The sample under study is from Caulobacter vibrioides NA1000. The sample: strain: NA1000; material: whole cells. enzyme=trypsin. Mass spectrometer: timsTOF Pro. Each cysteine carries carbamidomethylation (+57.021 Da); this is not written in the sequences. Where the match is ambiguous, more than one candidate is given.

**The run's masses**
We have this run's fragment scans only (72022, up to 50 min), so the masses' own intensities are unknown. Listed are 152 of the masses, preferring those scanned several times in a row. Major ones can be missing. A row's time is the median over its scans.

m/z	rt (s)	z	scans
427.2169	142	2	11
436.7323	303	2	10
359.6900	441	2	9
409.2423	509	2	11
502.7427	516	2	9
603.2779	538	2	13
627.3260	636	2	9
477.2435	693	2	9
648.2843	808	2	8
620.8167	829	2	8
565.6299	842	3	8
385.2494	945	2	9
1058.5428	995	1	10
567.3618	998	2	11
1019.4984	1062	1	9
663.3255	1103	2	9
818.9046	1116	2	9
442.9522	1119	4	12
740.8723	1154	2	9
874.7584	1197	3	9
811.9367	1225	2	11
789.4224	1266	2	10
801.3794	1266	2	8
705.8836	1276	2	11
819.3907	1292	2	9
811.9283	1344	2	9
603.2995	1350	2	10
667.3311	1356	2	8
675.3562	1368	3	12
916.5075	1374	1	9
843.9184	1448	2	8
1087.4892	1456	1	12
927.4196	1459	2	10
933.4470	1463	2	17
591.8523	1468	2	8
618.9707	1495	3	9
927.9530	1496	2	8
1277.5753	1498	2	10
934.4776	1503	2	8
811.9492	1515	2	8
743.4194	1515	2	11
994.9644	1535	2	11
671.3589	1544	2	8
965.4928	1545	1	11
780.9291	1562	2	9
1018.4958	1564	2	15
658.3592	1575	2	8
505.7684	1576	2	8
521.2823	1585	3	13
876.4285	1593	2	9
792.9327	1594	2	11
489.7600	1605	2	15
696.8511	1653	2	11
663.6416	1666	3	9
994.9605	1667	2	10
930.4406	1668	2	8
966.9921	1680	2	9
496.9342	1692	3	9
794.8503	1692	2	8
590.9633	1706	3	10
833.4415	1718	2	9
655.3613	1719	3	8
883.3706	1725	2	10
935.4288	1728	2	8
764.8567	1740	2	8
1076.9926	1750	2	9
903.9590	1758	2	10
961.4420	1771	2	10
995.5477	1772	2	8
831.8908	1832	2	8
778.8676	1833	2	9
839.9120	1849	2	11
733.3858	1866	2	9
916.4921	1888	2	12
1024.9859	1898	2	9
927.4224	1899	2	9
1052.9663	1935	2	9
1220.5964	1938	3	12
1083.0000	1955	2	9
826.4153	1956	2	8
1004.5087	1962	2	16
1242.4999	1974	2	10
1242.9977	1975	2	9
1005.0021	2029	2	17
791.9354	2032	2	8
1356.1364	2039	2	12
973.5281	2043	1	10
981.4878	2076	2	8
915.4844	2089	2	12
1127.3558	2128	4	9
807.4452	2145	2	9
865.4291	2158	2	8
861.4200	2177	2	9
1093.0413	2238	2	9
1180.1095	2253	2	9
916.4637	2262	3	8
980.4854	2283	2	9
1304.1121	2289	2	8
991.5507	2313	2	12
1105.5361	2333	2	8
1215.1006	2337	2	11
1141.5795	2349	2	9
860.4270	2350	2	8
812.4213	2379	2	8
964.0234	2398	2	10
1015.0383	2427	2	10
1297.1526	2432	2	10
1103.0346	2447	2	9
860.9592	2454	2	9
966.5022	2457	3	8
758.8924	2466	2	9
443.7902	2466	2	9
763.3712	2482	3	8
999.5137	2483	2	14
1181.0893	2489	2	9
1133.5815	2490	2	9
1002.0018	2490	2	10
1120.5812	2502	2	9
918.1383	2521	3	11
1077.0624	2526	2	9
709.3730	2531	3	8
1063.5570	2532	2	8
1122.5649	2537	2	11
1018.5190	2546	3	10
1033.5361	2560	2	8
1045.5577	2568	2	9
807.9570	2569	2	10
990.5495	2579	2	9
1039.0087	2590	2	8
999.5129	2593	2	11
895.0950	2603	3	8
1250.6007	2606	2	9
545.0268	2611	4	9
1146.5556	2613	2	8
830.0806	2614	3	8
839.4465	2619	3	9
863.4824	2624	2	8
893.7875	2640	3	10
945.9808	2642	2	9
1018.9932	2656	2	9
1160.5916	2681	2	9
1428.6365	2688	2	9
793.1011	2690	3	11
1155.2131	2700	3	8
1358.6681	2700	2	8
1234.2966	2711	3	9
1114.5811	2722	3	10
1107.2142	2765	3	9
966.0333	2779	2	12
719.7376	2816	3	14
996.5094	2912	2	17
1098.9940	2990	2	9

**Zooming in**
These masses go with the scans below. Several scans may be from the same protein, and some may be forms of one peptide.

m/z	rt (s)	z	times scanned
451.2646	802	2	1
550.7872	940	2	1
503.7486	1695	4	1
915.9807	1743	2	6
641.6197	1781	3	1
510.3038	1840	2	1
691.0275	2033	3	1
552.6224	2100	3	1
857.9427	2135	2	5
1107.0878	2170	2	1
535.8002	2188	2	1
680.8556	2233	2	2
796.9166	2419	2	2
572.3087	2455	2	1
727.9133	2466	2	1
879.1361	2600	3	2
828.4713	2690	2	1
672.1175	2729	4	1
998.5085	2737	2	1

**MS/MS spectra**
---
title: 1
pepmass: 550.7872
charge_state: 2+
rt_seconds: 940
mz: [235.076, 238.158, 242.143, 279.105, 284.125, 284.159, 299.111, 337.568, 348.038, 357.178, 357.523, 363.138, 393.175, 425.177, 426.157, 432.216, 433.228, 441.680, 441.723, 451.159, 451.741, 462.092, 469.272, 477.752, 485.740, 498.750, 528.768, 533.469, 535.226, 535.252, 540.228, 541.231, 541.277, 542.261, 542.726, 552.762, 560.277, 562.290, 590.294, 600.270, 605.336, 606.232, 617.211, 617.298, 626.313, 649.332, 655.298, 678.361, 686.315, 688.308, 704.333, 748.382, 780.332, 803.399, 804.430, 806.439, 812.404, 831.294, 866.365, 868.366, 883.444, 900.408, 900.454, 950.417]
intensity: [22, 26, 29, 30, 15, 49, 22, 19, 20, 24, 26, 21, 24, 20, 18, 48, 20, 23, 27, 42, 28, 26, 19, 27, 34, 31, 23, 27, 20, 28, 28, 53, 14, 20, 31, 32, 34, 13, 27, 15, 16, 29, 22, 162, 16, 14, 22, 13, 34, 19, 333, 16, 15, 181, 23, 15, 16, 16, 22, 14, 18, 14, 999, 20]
Likeliest peptide: TVPVSGQGEAR (confidence 0.99)
From: DUF4175 domain-containing protein (CC_2829, Q9A4K2)
Peak identities: [(432.216, "y4"), (560.277, "y5 +Q"), (617.298, "y6 +G"), (704.333, "y7 +S"), (803.399, "y8 +V"), (900.454, "y9 +P"), (542.261, "y5-H2O"), (600.270, "y6-NH3"), (686.315, "y7-H2O"), (441.723, "y9-H2O(2+)"), (284.159, "PVS internal")]

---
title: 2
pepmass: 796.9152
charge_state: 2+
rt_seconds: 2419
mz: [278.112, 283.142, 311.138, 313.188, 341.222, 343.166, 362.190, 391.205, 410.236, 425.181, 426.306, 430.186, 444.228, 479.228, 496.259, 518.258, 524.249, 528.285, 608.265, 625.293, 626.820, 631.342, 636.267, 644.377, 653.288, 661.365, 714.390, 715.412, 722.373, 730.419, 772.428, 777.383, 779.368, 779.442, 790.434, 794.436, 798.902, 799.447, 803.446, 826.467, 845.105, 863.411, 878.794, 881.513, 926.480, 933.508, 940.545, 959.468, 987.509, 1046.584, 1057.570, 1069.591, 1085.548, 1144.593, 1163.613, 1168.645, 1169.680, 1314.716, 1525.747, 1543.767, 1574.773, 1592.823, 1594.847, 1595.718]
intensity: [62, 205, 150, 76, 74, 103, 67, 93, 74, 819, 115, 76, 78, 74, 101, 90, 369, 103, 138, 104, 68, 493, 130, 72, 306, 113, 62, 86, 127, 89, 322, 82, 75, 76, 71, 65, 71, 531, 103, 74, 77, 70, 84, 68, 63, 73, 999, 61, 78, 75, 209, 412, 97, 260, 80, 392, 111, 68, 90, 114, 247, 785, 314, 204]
Likeliest peptide: YFNVEPLVIGENAK (confidence 0.99)
From: Type III pantothenate kinase (coaX, Q9A6Z1)
Peak identities: [(518.258, "y5"), (631.342, "y6 +I"), (730.419, "y7 +V"), (940.545, "y9 +PL"), (1069.591, "y10 +E"), (1168.645, "y11 +V"), (311.138, "b2 +YF"), (425.181, "b3 +N"), (524.249, "b4 +V"), (653.288, "b5 +E"), (826.467, "y8-NH3"), (636.267, "b5-NH3"), (1057.570, "b9-H2O"), (283.142, "a2"), (625.293, "a5"), (1592.823, "prec")]

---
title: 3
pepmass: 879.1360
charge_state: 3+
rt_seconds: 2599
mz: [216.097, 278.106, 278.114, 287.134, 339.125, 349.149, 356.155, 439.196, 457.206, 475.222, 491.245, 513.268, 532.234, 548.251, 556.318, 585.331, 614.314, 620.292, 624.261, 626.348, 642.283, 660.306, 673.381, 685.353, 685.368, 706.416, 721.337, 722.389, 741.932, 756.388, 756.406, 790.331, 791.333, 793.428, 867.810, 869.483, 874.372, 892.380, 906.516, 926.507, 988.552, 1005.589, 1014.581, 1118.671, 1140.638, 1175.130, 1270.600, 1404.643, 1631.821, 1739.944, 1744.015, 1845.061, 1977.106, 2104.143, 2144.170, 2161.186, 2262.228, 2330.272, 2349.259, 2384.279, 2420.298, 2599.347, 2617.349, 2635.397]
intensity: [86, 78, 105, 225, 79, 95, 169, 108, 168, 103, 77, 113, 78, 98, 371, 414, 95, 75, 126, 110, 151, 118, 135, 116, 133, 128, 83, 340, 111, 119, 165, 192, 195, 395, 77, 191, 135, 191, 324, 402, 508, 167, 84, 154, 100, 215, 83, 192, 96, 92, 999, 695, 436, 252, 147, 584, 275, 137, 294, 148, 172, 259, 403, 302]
Likeliest peptide: TNASTGQMTPATSGVLLVLAHPALER (confidence 0.99)
From: NAD(P)H-quinone reductase (CCNA_00205, A0A0H3C4P7)
Peak identities: [(585.331, "y5"), (722.389, "y6 +H"), (793.428, "y7 +A"), (906.516, "y8 +L"), (1005.589, "y9 +V"), (1118.671, "y10 +L"), (1744.015, "y17"), (1845.061, "y18 +T"), (988.552, "y19(2+) +M"), (2104.143, "y20 +Q"), (2161.186, "y21 +G"), (2262.228, "y22 +T"), (2349.259, "y23 +S"), (1175.130, "y23(2+)"), (2420.298, "y24 +A"), (216.097, "b2 +TN"), (287.134, "b3 +A"), (475.222, "b5 +ST"), (532.234, "b6 +G"), (660.306, "b7 +Q"), (791.333, "b8 +M"), (892.380, "b9 +T"), (1404.643, "b15"), (2144.170, "y21-NH3"), (356.155, "b4-H2O"), (457.206, "b5-H2O"), (642.283, "b7-H2O"), (874.372, "b9-H2O"), (2635.397, "prec"), (513.268, "PATSGV internal")]

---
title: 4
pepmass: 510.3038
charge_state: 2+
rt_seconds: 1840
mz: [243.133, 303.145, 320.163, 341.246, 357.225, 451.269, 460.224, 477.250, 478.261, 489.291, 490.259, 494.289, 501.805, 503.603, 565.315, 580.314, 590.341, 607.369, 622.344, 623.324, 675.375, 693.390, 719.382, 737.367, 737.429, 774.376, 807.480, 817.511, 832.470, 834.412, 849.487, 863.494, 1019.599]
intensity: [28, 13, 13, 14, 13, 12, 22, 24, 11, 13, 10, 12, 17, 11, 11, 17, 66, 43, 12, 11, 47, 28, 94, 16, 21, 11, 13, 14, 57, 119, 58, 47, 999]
Likeliest peptide: GLLEIYRR (confidence 0.90)
From: Type III pantothenate kinase (coaX, Q9A6Z1)
Peak identities: [(494.289, "y3 +YRR"), (607.369, "y4 +I"), (849.487, "y6 +LE"), (477.250, "y3-NH3"), (590.341, "y4-NH3"), (719.382, "y5-NH3"), (832.470, "y6-NH3"), (1019.599, "prec")]

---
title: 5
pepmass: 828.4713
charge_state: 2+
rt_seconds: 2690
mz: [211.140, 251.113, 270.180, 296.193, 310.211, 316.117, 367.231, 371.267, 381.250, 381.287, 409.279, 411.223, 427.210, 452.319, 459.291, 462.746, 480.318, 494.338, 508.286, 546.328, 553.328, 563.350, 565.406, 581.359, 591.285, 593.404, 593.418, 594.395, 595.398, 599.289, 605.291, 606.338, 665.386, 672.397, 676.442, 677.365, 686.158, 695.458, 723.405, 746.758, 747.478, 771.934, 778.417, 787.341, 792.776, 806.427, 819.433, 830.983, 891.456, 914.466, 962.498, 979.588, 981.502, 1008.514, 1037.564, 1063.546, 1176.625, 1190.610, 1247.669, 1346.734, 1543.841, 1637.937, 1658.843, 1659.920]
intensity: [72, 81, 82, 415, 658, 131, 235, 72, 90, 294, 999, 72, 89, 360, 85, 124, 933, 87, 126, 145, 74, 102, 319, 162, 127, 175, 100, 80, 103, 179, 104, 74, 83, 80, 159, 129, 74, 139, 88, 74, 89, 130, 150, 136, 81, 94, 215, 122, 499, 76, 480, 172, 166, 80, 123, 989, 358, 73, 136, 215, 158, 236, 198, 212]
Likeliest peptide: LPVVALTADVMSAQIK (confidence 0.99)
From: histidine kinase (CCNA_03171, A0A0H3CCG2)
Peak identities: [(459.291, "y4"), (546.328, "y5 +S"), (677.365, "y6 +M"), (891.456, "y8 +DV"), (962.498, "y9 +A"), (1063.546, "y10 +T"), (1176.625, "y11 +L"), (1247.669, "y12 +A"), (1346.734, "y13 +V"), (723.405, "y14(2+) +V"), (771.934, "y15(2+) +P"), (211.140, "b2 +LP"), (310.211, "b3 +V"), (409.279, "b4 +V"), (480.318, "b5 +A"), (593.404, "b6 +L"), (979.588, "b10"), (676.442, "b7-H2O"), (747.478, "b8-H2O"), (381.287, "a4"), (452.319, "a5"), (565.406, "a6"), (270.180, "VVA internal")]

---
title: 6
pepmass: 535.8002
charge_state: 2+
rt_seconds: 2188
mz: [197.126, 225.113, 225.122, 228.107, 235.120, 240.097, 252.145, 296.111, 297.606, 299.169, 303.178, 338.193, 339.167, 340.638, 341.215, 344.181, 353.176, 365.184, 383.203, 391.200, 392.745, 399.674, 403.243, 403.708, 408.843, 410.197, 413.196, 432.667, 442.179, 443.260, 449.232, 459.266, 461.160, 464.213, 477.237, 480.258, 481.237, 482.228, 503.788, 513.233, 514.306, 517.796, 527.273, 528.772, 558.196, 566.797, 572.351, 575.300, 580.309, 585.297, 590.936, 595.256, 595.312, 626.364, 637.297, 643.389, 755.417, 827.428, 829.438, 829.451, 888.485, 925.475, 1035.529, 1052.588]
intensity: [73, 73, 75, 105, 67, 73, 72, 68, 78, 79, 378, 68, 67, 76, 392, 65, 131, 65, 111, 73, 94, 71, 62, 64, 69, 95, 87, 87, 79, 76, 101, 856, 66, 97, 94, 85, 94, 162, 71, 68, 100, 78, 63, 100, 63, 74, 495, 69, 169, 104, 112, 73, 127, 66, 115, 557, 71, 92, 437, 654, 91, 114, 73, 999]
Likeliest peptide: QLGEALGVGAR (confidence 0.99)
From: Conserved hypothetical membrane protein (CCNA_00605, A0A0H3C669)
Peak identities: [(303.178, "y3 +GAR"), (459.266, "y5 +GV"), (572.351, "y6 +L"), (643.389, "y7 +A"), (829.451, "y9 +GE"), (299.169, "b3 +QLG"), (626.364, "y7-NH3"), (225.122, "b2-NH3"), (481.237, "b5-H2O"), (482.228, "b5-NH3"), (595.312, "b6-NH3"), (341.215, "ALGV internal")]

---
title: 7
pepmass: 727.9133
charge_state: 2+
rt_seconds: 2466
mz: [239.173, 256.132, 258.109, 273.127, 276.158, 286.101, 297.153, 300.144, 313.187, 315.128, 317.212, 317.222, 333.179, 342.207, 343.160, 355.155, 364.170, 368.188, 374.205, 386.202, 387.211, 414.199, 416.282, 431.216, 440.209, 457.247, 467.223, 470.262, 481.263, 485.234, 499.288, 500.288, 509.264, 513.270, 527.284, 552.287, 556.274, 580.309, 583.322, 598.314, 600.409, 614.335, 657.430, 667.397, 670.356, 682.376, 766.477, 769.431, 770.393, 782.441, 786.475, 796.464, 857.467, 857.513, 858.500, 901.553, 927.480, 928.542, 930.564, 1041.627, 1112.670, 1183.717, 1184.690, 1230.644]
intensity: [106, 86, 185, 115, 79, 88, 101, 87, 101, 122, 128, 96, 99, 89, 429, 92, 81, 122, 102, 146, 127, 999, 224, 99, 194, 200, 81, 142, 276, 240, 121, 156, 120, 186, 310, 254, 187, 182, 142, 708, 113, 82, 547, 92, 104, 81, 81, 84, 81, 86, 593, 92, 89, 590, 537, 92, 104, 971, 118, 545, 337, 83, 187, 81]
Likeliest peptide: DGVAALAAEGALVAVK (confidence 0.99)
From: Cytoplasmic protein (CCNA_03433, A0A0H3CD31)
Peak identities: [(317.222, "y3 +AVK"), (416.282, "y4 +V"), (600.409, "y6 +AL"), (657.430, "y7 +G"), (786.475, "y8 +E"), (857.513, "y9 +A"), (928.542, "y10 +A"), (1041.627, "y11 +L"), (1112.670, "y12 +A"), (1183.717, "y13 +A"), (343.160, "b4"), (414.199, "b5 +A"), (527.284, "b6 +L"), (598.314, "b7 +A"), (769.431, "y8-NH3"), (509.264, "b6-H2O"), (580.309, "b7-H2O"), (386.202, "a5"), (499.288, "a6"), (258.109, "AEG internal")]

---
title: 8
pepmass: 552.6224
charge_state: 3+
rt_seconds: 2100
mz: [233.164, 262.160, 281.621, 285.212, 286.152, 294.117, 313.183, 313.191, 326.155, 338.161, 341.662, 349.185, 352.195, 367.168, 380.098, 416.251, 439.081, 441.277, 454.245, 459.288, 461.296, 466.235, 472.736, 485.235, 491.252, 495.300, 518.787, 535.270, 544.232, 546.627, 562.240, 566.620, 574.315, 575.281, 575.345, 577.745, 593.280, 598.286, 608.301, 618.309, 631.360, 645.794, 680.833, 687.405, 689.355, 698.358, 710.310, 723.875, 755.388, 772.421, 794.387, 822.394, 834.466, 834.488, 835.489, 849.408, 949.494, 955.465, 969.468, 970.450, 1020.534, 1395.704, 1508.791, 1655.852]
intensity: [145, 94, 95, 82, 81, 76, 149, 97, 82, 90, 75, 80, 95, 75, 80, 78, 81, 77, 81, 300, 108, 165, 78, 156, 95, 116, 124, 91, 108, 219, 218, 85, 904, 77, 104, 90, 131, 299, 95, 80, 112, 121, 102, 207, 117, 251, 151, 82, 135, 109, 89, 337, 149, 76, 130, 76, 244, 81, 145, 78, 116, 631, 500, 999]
Likeliest peptide: FLHTHADFIDQALK (confidence 0.99)
From: Cytoplasmic protein (CCNA_03433, A0A0H3CD31)
Peak identities: [(459.288, "y4"), (574.315, "y5 +D"), (687.405, "y6 +I"), (834.466, "y7 +F"), (949.494, "y8 +D"), (1020.534, "y9 +A"), (1395.704, "y12 +HTH"), (698.358, "y12(2+)"), (1508.791, "y13 +L"), (822.394, "b7"), (969.468, "b8 +F"), (485.235, "b8(2+)"), (755.388, "b13(2+)"), (618.309, "b5-H2O"), (689.355, "b6-H2O"), (233.164, "a2"), (546.627, "prec-H2O(3+)"), (1655.852, "prec")]

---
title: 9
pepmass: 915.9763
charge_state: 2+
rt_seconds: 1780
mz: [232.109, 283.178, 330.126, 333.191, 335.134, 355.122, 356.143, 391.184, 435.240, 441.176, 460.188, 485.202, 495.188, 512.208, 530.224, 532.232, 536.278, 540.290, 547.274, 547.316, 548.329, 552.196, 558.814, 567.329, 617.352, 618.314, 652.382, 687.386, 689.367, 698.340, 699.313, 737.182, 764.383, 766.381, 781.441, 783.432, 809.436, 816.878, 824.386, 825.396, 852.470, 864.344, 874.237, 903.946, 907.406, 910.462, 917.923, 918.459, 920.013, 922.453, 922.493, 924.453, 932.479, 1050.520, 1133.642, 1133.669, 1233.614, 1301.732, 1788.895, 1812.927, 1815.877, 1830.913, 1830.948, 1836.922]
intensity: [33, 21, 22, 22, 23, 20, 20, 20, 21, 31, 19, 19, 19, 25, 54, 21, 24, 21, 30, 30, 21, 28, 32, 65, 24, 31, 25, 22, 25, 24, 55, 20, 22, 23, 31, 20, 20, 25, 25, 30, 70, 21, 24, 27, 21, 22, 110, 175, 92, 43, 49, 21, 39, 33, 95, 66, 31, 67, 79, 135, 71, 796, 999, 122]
Likeliest peptide: SQGADAPAPLAAPHLTSAR (confidence 0.90)
From: DUF4175 domain-containing protein (CC_2829, Q9A4K2)
Peak identities: [(333.191, "y3 +SAR"), (547.316, "y5 +LT"), (781.441, "y7 +PH"), (852.470, "y8 +A"), (1133.642, "y11 +PLA"), (567.329, "y11(2+)"), (1301.732, "y13 +PA"), (530.224, "b6"), (1050.520, "b12"), (558.814, "y11-NH3(2+)"), (441.176, "b5-H2O"), (512.208, "b6-H2O"), (1830.948, "prec")]

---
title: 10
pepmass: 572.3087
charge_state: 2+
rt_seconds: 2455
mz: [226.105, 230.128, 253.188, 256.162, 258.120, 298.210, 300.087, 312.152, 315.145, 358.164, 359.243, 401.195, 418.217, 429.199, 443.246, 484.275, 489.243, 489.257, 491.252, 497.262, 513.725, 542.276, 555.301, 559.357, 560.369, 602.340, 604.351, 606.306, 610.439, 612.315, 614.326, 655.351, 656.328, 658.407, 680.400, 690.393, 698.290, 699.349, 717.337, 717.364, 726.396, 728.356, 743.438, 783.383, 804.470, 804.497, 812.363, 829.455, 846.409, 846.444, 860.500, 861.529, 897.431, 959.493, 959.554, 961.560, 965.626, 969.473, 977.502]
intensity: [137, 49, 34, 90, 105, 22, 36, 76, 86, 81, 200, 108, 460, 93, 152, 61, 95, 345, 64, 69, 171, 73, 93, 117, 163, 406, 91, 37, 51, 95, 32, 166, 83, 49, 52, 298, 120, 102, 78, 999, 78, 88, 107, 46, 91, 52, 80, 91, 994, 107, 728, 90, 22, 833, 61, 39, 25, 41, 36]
Likeliest peptide: ALLEDLAWGR (confidence 0.99)
From: Cytoplasmic protein (CCNA_03433, A0A0H3CD31)
Peak identities: [(418.217, "y3 +WGR"), (489.257, "y4 +A"), (602.340, "y5 +L"), (717.364, "y6 +D"), (846.409, "y7 +E"), (959.493, "y8 +L"), (298.210, "b3 +ALL"), (542.276, "b5 +ED"), (655.351, "b6 +L"), (726.396, "b7 +A"), (401.195, "y3-NH3"), (699.349, "y6-H2O"), (230.128, "AW-CO internal"), (258.120, "AW internal"), (315.145, "AWG internal")]

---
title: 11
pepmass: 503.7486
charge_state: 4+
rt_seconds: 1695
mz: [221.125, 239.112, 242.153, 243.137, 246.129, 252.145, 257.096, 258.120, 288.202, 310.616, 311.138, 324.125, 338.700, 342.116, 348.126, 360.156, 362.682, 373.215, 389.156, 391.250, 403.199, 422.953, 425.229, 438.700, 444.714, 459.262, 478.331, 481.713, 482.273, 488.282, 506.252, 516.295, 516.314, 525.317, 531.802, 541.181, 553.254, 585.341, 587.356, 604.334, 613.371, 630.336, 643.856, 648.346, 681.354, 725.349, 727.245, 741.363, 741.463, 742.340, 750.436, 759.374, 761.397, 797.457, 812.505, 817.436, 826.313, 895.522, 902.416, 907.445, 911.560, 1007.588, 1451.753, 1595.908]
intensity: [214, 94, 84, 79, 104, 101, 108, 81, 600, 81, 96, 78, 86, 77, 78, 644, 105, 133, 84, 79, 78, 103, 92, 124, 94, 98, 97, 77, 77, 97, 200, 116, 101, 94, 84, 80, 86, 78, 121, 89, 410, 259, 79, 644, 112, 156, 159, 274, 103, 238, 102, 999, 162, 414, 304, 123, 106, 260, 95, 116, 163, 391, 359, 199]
Likeliest peptide: TCLDAGCDAHVAKPIDLR (confidence 0.90)
From: histidine kinase (CCNA_03171, A0A0H3CCG2)
Peak identities: [(288.202, "y2 +LR"), (516.314, "y4 +ID"), (613.371, "y5 +P"), (741.463, "y6 +K"), (812.505, "y7 +A"), (911.560, "y8 +V"), (1451.753, "y13"), (516.295, "y9-NH3(2+)")]

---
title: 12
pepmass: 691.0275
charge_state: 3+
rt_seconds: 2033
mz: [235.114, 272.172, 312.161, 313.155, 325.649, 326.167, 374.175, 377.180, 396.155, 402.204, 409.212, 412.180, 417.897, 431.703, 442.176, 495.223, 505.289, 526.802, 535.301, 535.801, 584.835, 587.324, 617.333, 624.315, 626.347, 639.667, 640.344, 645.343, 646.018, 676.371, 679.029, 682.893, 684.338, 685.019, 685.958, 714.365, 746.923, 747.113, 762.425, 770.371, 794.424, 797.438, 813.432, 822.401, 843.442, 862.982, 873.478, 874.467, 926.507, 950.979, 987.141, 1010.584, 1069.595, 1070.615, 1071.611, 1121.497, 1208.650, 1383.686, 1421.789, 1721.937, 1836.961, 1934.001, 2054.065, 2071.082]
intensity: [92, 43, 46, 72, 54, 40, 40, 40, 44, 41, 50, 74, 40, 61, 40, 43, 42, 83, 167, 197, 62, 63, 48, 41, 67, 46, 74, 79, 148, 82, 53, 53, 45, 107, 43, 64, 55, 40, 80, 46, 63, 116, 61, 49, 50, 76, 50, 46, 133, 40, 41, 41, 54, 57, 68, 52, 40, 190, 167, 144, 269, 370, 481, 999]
Likeliest peptide: HPDQATAVPLDLVGGGDRPR (confidence 0.99)
From: Secreted polysaccharide polymerase hfsI (hfsI, A0A0H3C622)
Peak identities: [(272.172, "y2 +PR"), (714.365, "y7"), (813.432, "y8 +V"), (926.507, "y9 +L"), (626.347, "y12(2+) +PLD"), (1421.789, "y14 +AV"), (797.438, "y16(2+) +AT"), (1721.937, "y17 +Q"), (1836.961, "y18 +D"), (1934.001, "y19 +P"), (645.343, "y19(3+)"), (325.649, "b6(2+)"), (822.401, "b17(2+)"), (617.333, "y12-H2O(2+)"), (685.019, "prec-H2O(3+)"), (2071.082, "prec"), (412.180, "PDQA internal")]

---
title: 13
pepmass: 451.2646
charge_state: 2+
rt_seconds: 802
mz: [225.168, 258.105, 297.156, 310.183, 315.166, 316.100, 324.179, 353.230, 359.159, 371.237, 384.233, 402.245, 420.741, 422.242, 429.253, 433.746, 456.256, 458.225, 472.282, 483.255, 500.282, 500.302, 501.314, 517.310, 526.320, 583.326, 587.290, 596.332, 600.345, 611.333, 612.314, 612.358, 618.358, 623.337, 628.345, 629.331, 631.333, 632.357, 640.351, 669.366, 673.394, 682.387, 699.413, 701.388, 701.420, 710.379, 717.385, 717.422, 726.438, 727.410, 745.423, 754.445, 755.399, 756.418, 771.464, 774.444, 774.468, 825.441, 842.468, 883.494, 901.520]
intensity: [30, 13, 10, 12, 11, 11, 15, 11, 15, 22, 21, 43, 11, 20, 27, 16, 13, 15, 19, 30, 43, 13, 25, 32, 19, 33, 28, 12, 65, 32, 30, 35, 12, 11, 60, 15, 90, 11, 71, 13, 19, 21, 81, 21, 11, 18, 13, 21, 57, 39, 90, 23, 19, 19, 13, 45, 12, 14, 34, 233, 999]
Likeliest peptide: RLTEQVR (confidence 0.90)
From: histidine kinase (CCNA_03171, A0A0H3CCG2)
Peak identities: [(402.245, "y3 +QVR"), (745.423, "y6 +LTE"), (371.237, "b3 +RLT"), (500.282, "b4 +E"), (628.345, "b5 +Q"), (727.410, "b6 +V"), (384.233, "y3-H2O"), (353.230, "b3-H2O"), (483.255, "b4-NH3"), (710.379, "b6-NH3"), (600.345, "a5"), (699.413, "a6"), (901.520, "prec")]

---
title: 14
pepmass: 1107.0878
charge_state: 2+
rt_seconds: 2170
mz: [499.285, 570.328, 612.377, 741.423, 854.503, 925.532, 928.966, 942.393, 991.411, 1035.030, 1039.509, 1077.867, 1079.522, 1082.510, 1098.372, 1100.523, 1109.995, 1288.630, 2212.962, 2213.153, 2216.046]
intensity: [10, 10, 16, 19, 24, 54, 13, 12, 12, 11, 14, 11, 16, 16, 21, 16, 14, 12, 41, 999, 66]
Likeliest peptide: IEAGKLEIAPTAGDLVQTCAR (confidence 0.90)
From: histidine kinase (CCNA_03171, A0A0H3CCG2)
Peak identities: [(1288.630, "y12"), (499.285, "b5"), (612.377, "b6 +L"), (741.423, "b7 +E"), (854.503, "b8 +I"), (925.532, "b9 +A"), (2213.153, "prec")]

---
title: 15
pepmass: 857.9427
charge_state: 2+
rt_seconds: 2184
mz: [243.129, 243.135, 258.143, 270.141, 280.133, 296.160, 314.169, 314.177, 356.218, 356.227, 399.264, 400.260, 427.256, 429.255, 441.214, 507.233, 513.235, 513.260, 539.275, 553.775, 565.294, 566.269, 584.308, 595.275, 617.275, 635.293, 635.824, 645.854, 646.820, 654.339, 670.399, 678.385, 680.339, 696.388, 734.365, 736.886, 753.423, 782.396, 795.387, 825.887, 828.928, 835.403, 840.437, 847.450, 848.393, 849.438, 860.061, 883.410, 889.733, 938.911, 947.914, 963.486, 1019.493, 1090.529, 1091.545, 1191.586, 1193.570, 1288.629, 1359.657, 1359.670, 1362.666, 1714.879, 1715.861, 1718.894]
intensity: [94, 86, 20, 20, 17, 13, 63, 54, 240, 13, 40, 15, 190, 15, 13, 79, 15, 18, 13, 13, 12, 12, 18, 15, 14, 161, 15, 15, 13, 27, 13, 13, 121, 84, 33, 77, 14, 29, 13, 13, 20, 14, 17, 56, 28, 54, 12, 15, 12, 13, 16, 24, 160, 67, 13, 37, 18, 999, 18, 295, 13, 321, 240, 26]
Relative to scan 14, this peptide measures about 498.29 Da lighter. The peaks in common include that scan's y12. Shifted by that mass: that scan's b7 to 243.135 (b2 here), b8 to 356.218 (b3 here).
Likeliest peptide: LEIAPTAGDLVQTCAR (confidence 0.99)
From: histidine kinase (CCNA_03171, A0A0H3CCG2)
Peak identities: [(507.233, "y4"), (635.293, "y5 +Q"), (734.365, "y6 +V"), (847.450, "y7 +L"), (1019.493, "y9 +GD"), (1090.529, "y10 +A"), (1191.586, "y11 +T"), (1288.629, "y12 +P"), (1359.670, "y13 +A"), (680.339, "y13(2+)"), (736.886, "y14(2+) +I"), (243.135, "b2 +LE"), (356.218, "b3 +I"), (427.256, "b4 +A"), (696.388, "b7 +PTA"), (753.423, "b8 +G"), (617.275, "y5-H2O"), (635.824, "y12-H2O(2+)"), (678.385, "b7-H2O"), (849.438, "prec-NH3(2+)"), (1714.879, "prec"), (296.160, "EIA-H2O internal"), (314.169, "EIA internal")]

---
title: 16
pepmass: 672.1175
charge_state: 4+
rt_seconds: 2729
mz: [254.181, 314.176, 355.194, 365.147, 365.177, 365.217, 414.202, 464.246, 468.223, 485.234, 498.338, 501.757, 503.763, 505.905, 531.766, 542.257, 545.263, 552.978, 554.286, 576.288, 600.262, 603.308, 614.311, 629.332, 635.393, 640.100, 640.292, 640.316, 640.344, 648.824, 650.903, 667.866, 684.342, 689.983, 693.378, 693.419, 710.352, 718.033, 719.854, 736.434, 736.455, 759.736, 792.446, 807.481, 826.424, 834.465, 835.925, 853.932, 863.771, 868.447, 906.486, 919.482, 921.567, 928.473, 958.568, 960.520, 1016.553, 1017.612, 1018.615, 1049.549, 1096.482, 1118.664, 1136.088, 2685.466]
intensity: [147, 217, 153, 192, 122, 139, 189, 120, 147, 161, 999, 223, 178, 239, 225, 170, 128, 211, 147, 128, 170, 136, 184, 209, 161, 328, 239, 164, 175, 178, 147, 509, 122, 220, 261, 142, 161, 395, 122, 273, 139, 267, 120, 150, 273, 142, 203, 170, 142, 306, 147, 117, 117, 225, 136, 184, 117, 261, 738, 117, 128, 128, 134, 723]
Likeliest peptide: KPALAEYWAHEASLTPLATHPLLR (confidence 0.90)
From: Cytoplasmic protein (CCNA_03433, A0A0H3CD31)
Peak identities: [(498.338, "y4"), (635.393, "y5 +H"), (736.455, "y6 +T"), (807.481, "y7 +A"), (1017.612, "y9 +PL"), (1118.664, "y10 +T"), (648.824, "b11(2+)"), (684.342, "b12(2+) +A"), (650.903, "y12-H2O(2+)"), (640.316, "b11-NH3(2+)"), (826.424, "b15-NH3(2+)"), (667.866, "prec-NH3(4+)")]

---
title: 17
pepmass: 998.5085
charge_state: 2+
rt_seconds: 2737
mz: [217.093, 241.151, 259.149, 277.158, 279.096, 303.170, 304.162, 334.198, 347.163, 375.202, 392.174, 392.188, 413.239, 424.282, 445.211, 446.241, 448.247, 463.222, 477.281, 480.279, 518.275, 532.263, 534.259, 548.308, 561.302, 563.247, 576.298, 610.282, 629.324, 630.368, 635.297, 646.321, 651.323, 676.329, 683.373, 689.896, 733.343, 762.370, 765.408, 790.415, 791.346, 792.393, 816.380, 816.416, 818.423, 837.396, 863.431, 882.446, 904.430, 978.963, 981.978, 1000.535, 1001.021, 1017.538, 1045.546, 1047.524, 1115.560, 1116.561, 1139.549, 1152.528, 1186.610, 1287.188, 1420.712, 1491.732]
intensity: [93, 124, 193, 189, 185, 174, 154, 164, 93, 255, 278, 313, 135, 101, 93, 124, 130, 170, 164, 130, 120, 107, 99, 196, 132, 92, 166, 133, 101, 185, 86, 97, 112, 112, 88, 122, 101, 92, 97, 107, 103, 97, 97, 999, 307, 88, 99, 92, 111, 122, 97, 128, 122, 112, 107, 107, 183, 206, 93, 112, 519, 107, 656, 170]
Likeliest peptide: IYDIAFSAADLGELAAAER (confidence 0.98)
From: histidine kinase (CCNA_03171, A0A0H3CCG2)
Peak identities: [(304.162, "y2 +ER"), (375.202, "y3 +A"), (446.241, "y4 +A"), (630.368, "y6 +LA"), (816.416, "y8 +GE"), (1115.560, "y11 +ADL"), (1186.610, "y12 +A"), (1420.712, "y14 +FS"), (1491.732, "y15 +A"), (277.158, "b2 +IY"), (392.188, "b3 +D"), (576.298, "b5 +IA"), (259.149, "b2-H2O"), (792.393, "b7-H2O"), (863.431, "b8-H2O"), (548.308, "a5"), (413.239, "LGEL internal"), (463.222, "YDIA internal"), (1116.561, "y11+i")]

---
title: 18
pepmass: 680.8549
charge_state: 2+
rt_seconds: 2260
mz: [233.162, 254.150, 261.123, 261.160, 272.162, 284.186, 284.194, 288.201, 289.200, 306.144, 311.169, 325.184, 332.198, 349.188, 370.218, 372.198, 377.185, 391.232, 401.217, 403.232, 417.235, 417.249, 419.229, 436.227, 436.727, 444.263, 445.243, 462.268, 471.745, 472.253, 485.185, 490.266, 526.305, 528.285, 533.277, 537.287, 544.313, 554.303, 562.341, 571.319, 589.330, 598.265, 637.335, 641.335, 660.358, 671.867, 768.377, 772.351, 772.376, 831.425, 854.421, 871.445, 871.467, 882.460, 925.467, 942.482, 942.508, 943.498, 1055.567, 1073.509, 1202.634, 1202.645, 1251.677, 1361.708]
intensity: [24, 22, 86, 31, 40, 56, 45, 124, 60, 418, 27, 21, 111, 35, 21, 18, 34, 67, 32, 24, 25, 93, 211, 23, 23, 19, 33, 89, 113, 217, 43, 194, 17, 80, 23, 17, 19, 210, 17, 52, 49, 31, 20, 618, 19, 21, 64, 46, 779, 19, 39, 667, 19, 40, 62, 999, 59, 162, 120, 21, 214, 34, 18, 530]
Likeliest peptide: SAFLAVMSHELR (confidence 0.99)
From: histidine kinase (CCNA_03171, A0A0H3CCG2)
Peak identities: [(288.201, "y2 +LR"), (417.249, "y3 +E"), (554.303, "y4 +H"), (641.335, "y5 +S"), (772.376, "y6 +M"), (871.445, "y7 +V"), (436.227, "y7(2+)"), (942.482, "y8 +A"), (471.745, "y8(2+)"), (1055.567, "y9 +L"), (528.285, "y9(2+)"), (1202.634, "y10 +F"), (637.335, "y11(2+) +A"), (306.144, "b3 +SAF"), (419.229, "b4 +L"), (490.266, "b5 +A"), (589.330, "b6 +V"), (1073.509, "b10"), (854.421, "y7-NH3"), (401.217, "b4-H2O"), (472.253, "b5-H2O"), (571.319, "b6-H2O"), (391.232, "a4"), (462.268, "a5"), (261.160, "FL internal"), (284.194, "LAV internal"), (332.198, "AFL internal"), (403.232, "AFLA internal"), (436.727, "y7(2+)+i")]

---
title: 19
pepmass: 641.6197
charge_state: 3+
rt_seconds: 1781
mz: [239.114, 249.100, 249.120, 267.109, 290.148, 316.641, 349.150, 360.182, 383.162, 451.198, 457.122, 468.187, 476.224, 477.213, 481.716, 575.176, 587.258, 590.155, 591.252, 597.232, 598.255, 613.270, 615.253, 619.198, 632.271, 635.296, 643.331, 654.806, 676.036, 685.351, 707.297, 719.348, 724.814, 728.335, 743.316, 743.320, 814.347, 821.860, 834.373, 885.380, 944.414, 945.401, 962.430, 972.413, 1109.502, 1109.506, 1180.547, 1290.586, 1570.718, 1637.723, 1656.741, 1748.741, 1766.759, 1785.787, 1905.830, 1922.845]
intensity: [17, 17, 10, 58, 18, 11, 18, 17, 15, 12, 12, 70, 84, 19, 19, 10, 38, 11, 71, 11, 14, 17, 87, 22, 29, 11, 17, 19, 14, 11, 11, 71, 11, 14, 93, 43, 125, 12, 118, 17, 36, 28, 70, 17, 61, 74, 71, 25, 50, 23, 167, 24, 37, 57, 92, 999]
Likeliest peptide: HESGGFQAFQDKDWDR (confidence 0.99)
From: histidine kinase (CCNA_03171, A0A0H3CCG2)
Peak identities: [(290.148, "y2 +DR"), (476.224, "y3 +W"), (591.252, "y4 +D"), (719.348, "y5 +K"), (360.182, "y5(2+)"), (834.373, "y6 +D"), (962.430, "y7 +Q"), (481.716, "y7(2+)"), (1109.502, "y8 +F"), (1180.547, "y9 +A"), (654.806, "y10(2+) +Q"), (728.335, "y11(2+) +F"), (1656.741, "y14 +SGG"), (1785.787, "y15 +E"), (267.109, "b2 +HE"), (468.187, "b5 +SGG"), (615.253, "b6 +F"), (743.316, "b7 +Q"), (814.347, "b8 +A"), (1748.741, "b15"), (944.414, "y7-H2O"), (945.401, "y7-NH3"), (1290.586, "y10-H2O"), (249.100, "b2-H2O"), (597.232, "b6-H2O"), (239.114, "a2"), (587.258, "a6"), (1922.845, "prec"), (349.150, "SGGF internal")]

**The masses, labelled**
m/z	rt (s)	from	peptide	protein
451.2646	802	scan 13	RLTEQVR	histidine kinase (A0A0H3CCG2)
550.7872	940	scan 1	TVPVSGQGEAR	DUF4175 domain-containing protein (Q9A4K2)
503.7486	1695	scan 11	TCLDAGCDAHVAKPIDLR	histidine kinase (A0A0H3CCG2)
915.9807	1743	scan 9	SQGADAPAPLAAPHLTSAR	DUF4175 domain-containing protein (Q9A4K2)
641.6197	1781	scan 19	HESGGFQAFQDKDWDR	histidine kinase (A0A0H3CCG2)
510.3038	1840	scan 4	GLLEIYRR	coaX
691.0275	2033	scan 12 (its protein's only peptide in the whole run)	HPDQATAVPLDLVGGGDRPR	hfsI (rests on one peptide)
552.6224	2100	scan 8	FLHTHADFIDQALK	Cytoplasmic protein (A0A0H3CD31)
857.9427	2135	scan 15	LEIAPTAGDLVQTCAR	histidine kinase (A0A0H3CCG2)
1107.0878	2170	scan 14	IEAGKLEIAPTAGDLVQTCAR	histidine kinase (A0A0H3CCG2)
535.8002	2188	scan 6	QLGEALGVGAR	Conserved hypothetical membrane protein (A0A0H3C669)
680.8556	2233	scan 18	SAFLAVMSHELR	histidine kinase (A0A0H3CCG2)
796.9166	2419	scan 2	YFNVEPLVIGENAK	coaX
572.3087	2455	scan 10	ALLEDLAWGR	Cytoplasmic protein (A0A0H3CD31)
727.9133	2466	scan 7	DGVAALAAEGALVAVK	Cytoplasmic protein (A0A0H3CD31)
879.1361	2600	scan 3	TNASTGQMTPATSGVLLVLAHPALER	NAD(P)H-quinone reductase (A0A0H3C4P7)
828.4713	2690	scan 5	LPVVALTADVMSAQIK	histidine kinase (A0A0H3CCG2)
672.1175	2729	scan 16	KPALAEYWAHEASLTPLATHPLLR	Cytoplasmic protein (A0A0H3CD31)
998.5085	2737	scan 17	IYDIAFSAADLGELAAAER	histidine kinase (A0A0H3CCG2)

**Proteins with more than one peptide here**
- Scans 1 and 9: 2 peptides of DUF4175 domain-containing protein (CC_2829, Q9A4K2). These scans cover residues 180-198 and 351-361 of its 749 residues.
- Scans 2 and 4: 2 peptides of Type III pantothenate kinase (coaX, Q9A6Z1). These scans cover residues 81-94 and 248-255 of its 261 residues.
- Scans 5, 11, 13, 14, 15, 17, 18 and 19: 8 peptides of histidine kinase (CCNA_03171, A0A0H3CCG2). These scans cover residues 120-135, 231-249, 408-414, 466-477, 526-546 and 792-825 of its 850 residues.
- Scans 7, 8, 10 and 16: 4 peptides of Cytoplasmic protein (CCNA_03433, A0A0H3CD31). These scans cover residues 69-102, 121-134 and 244-259 of its 409 residues.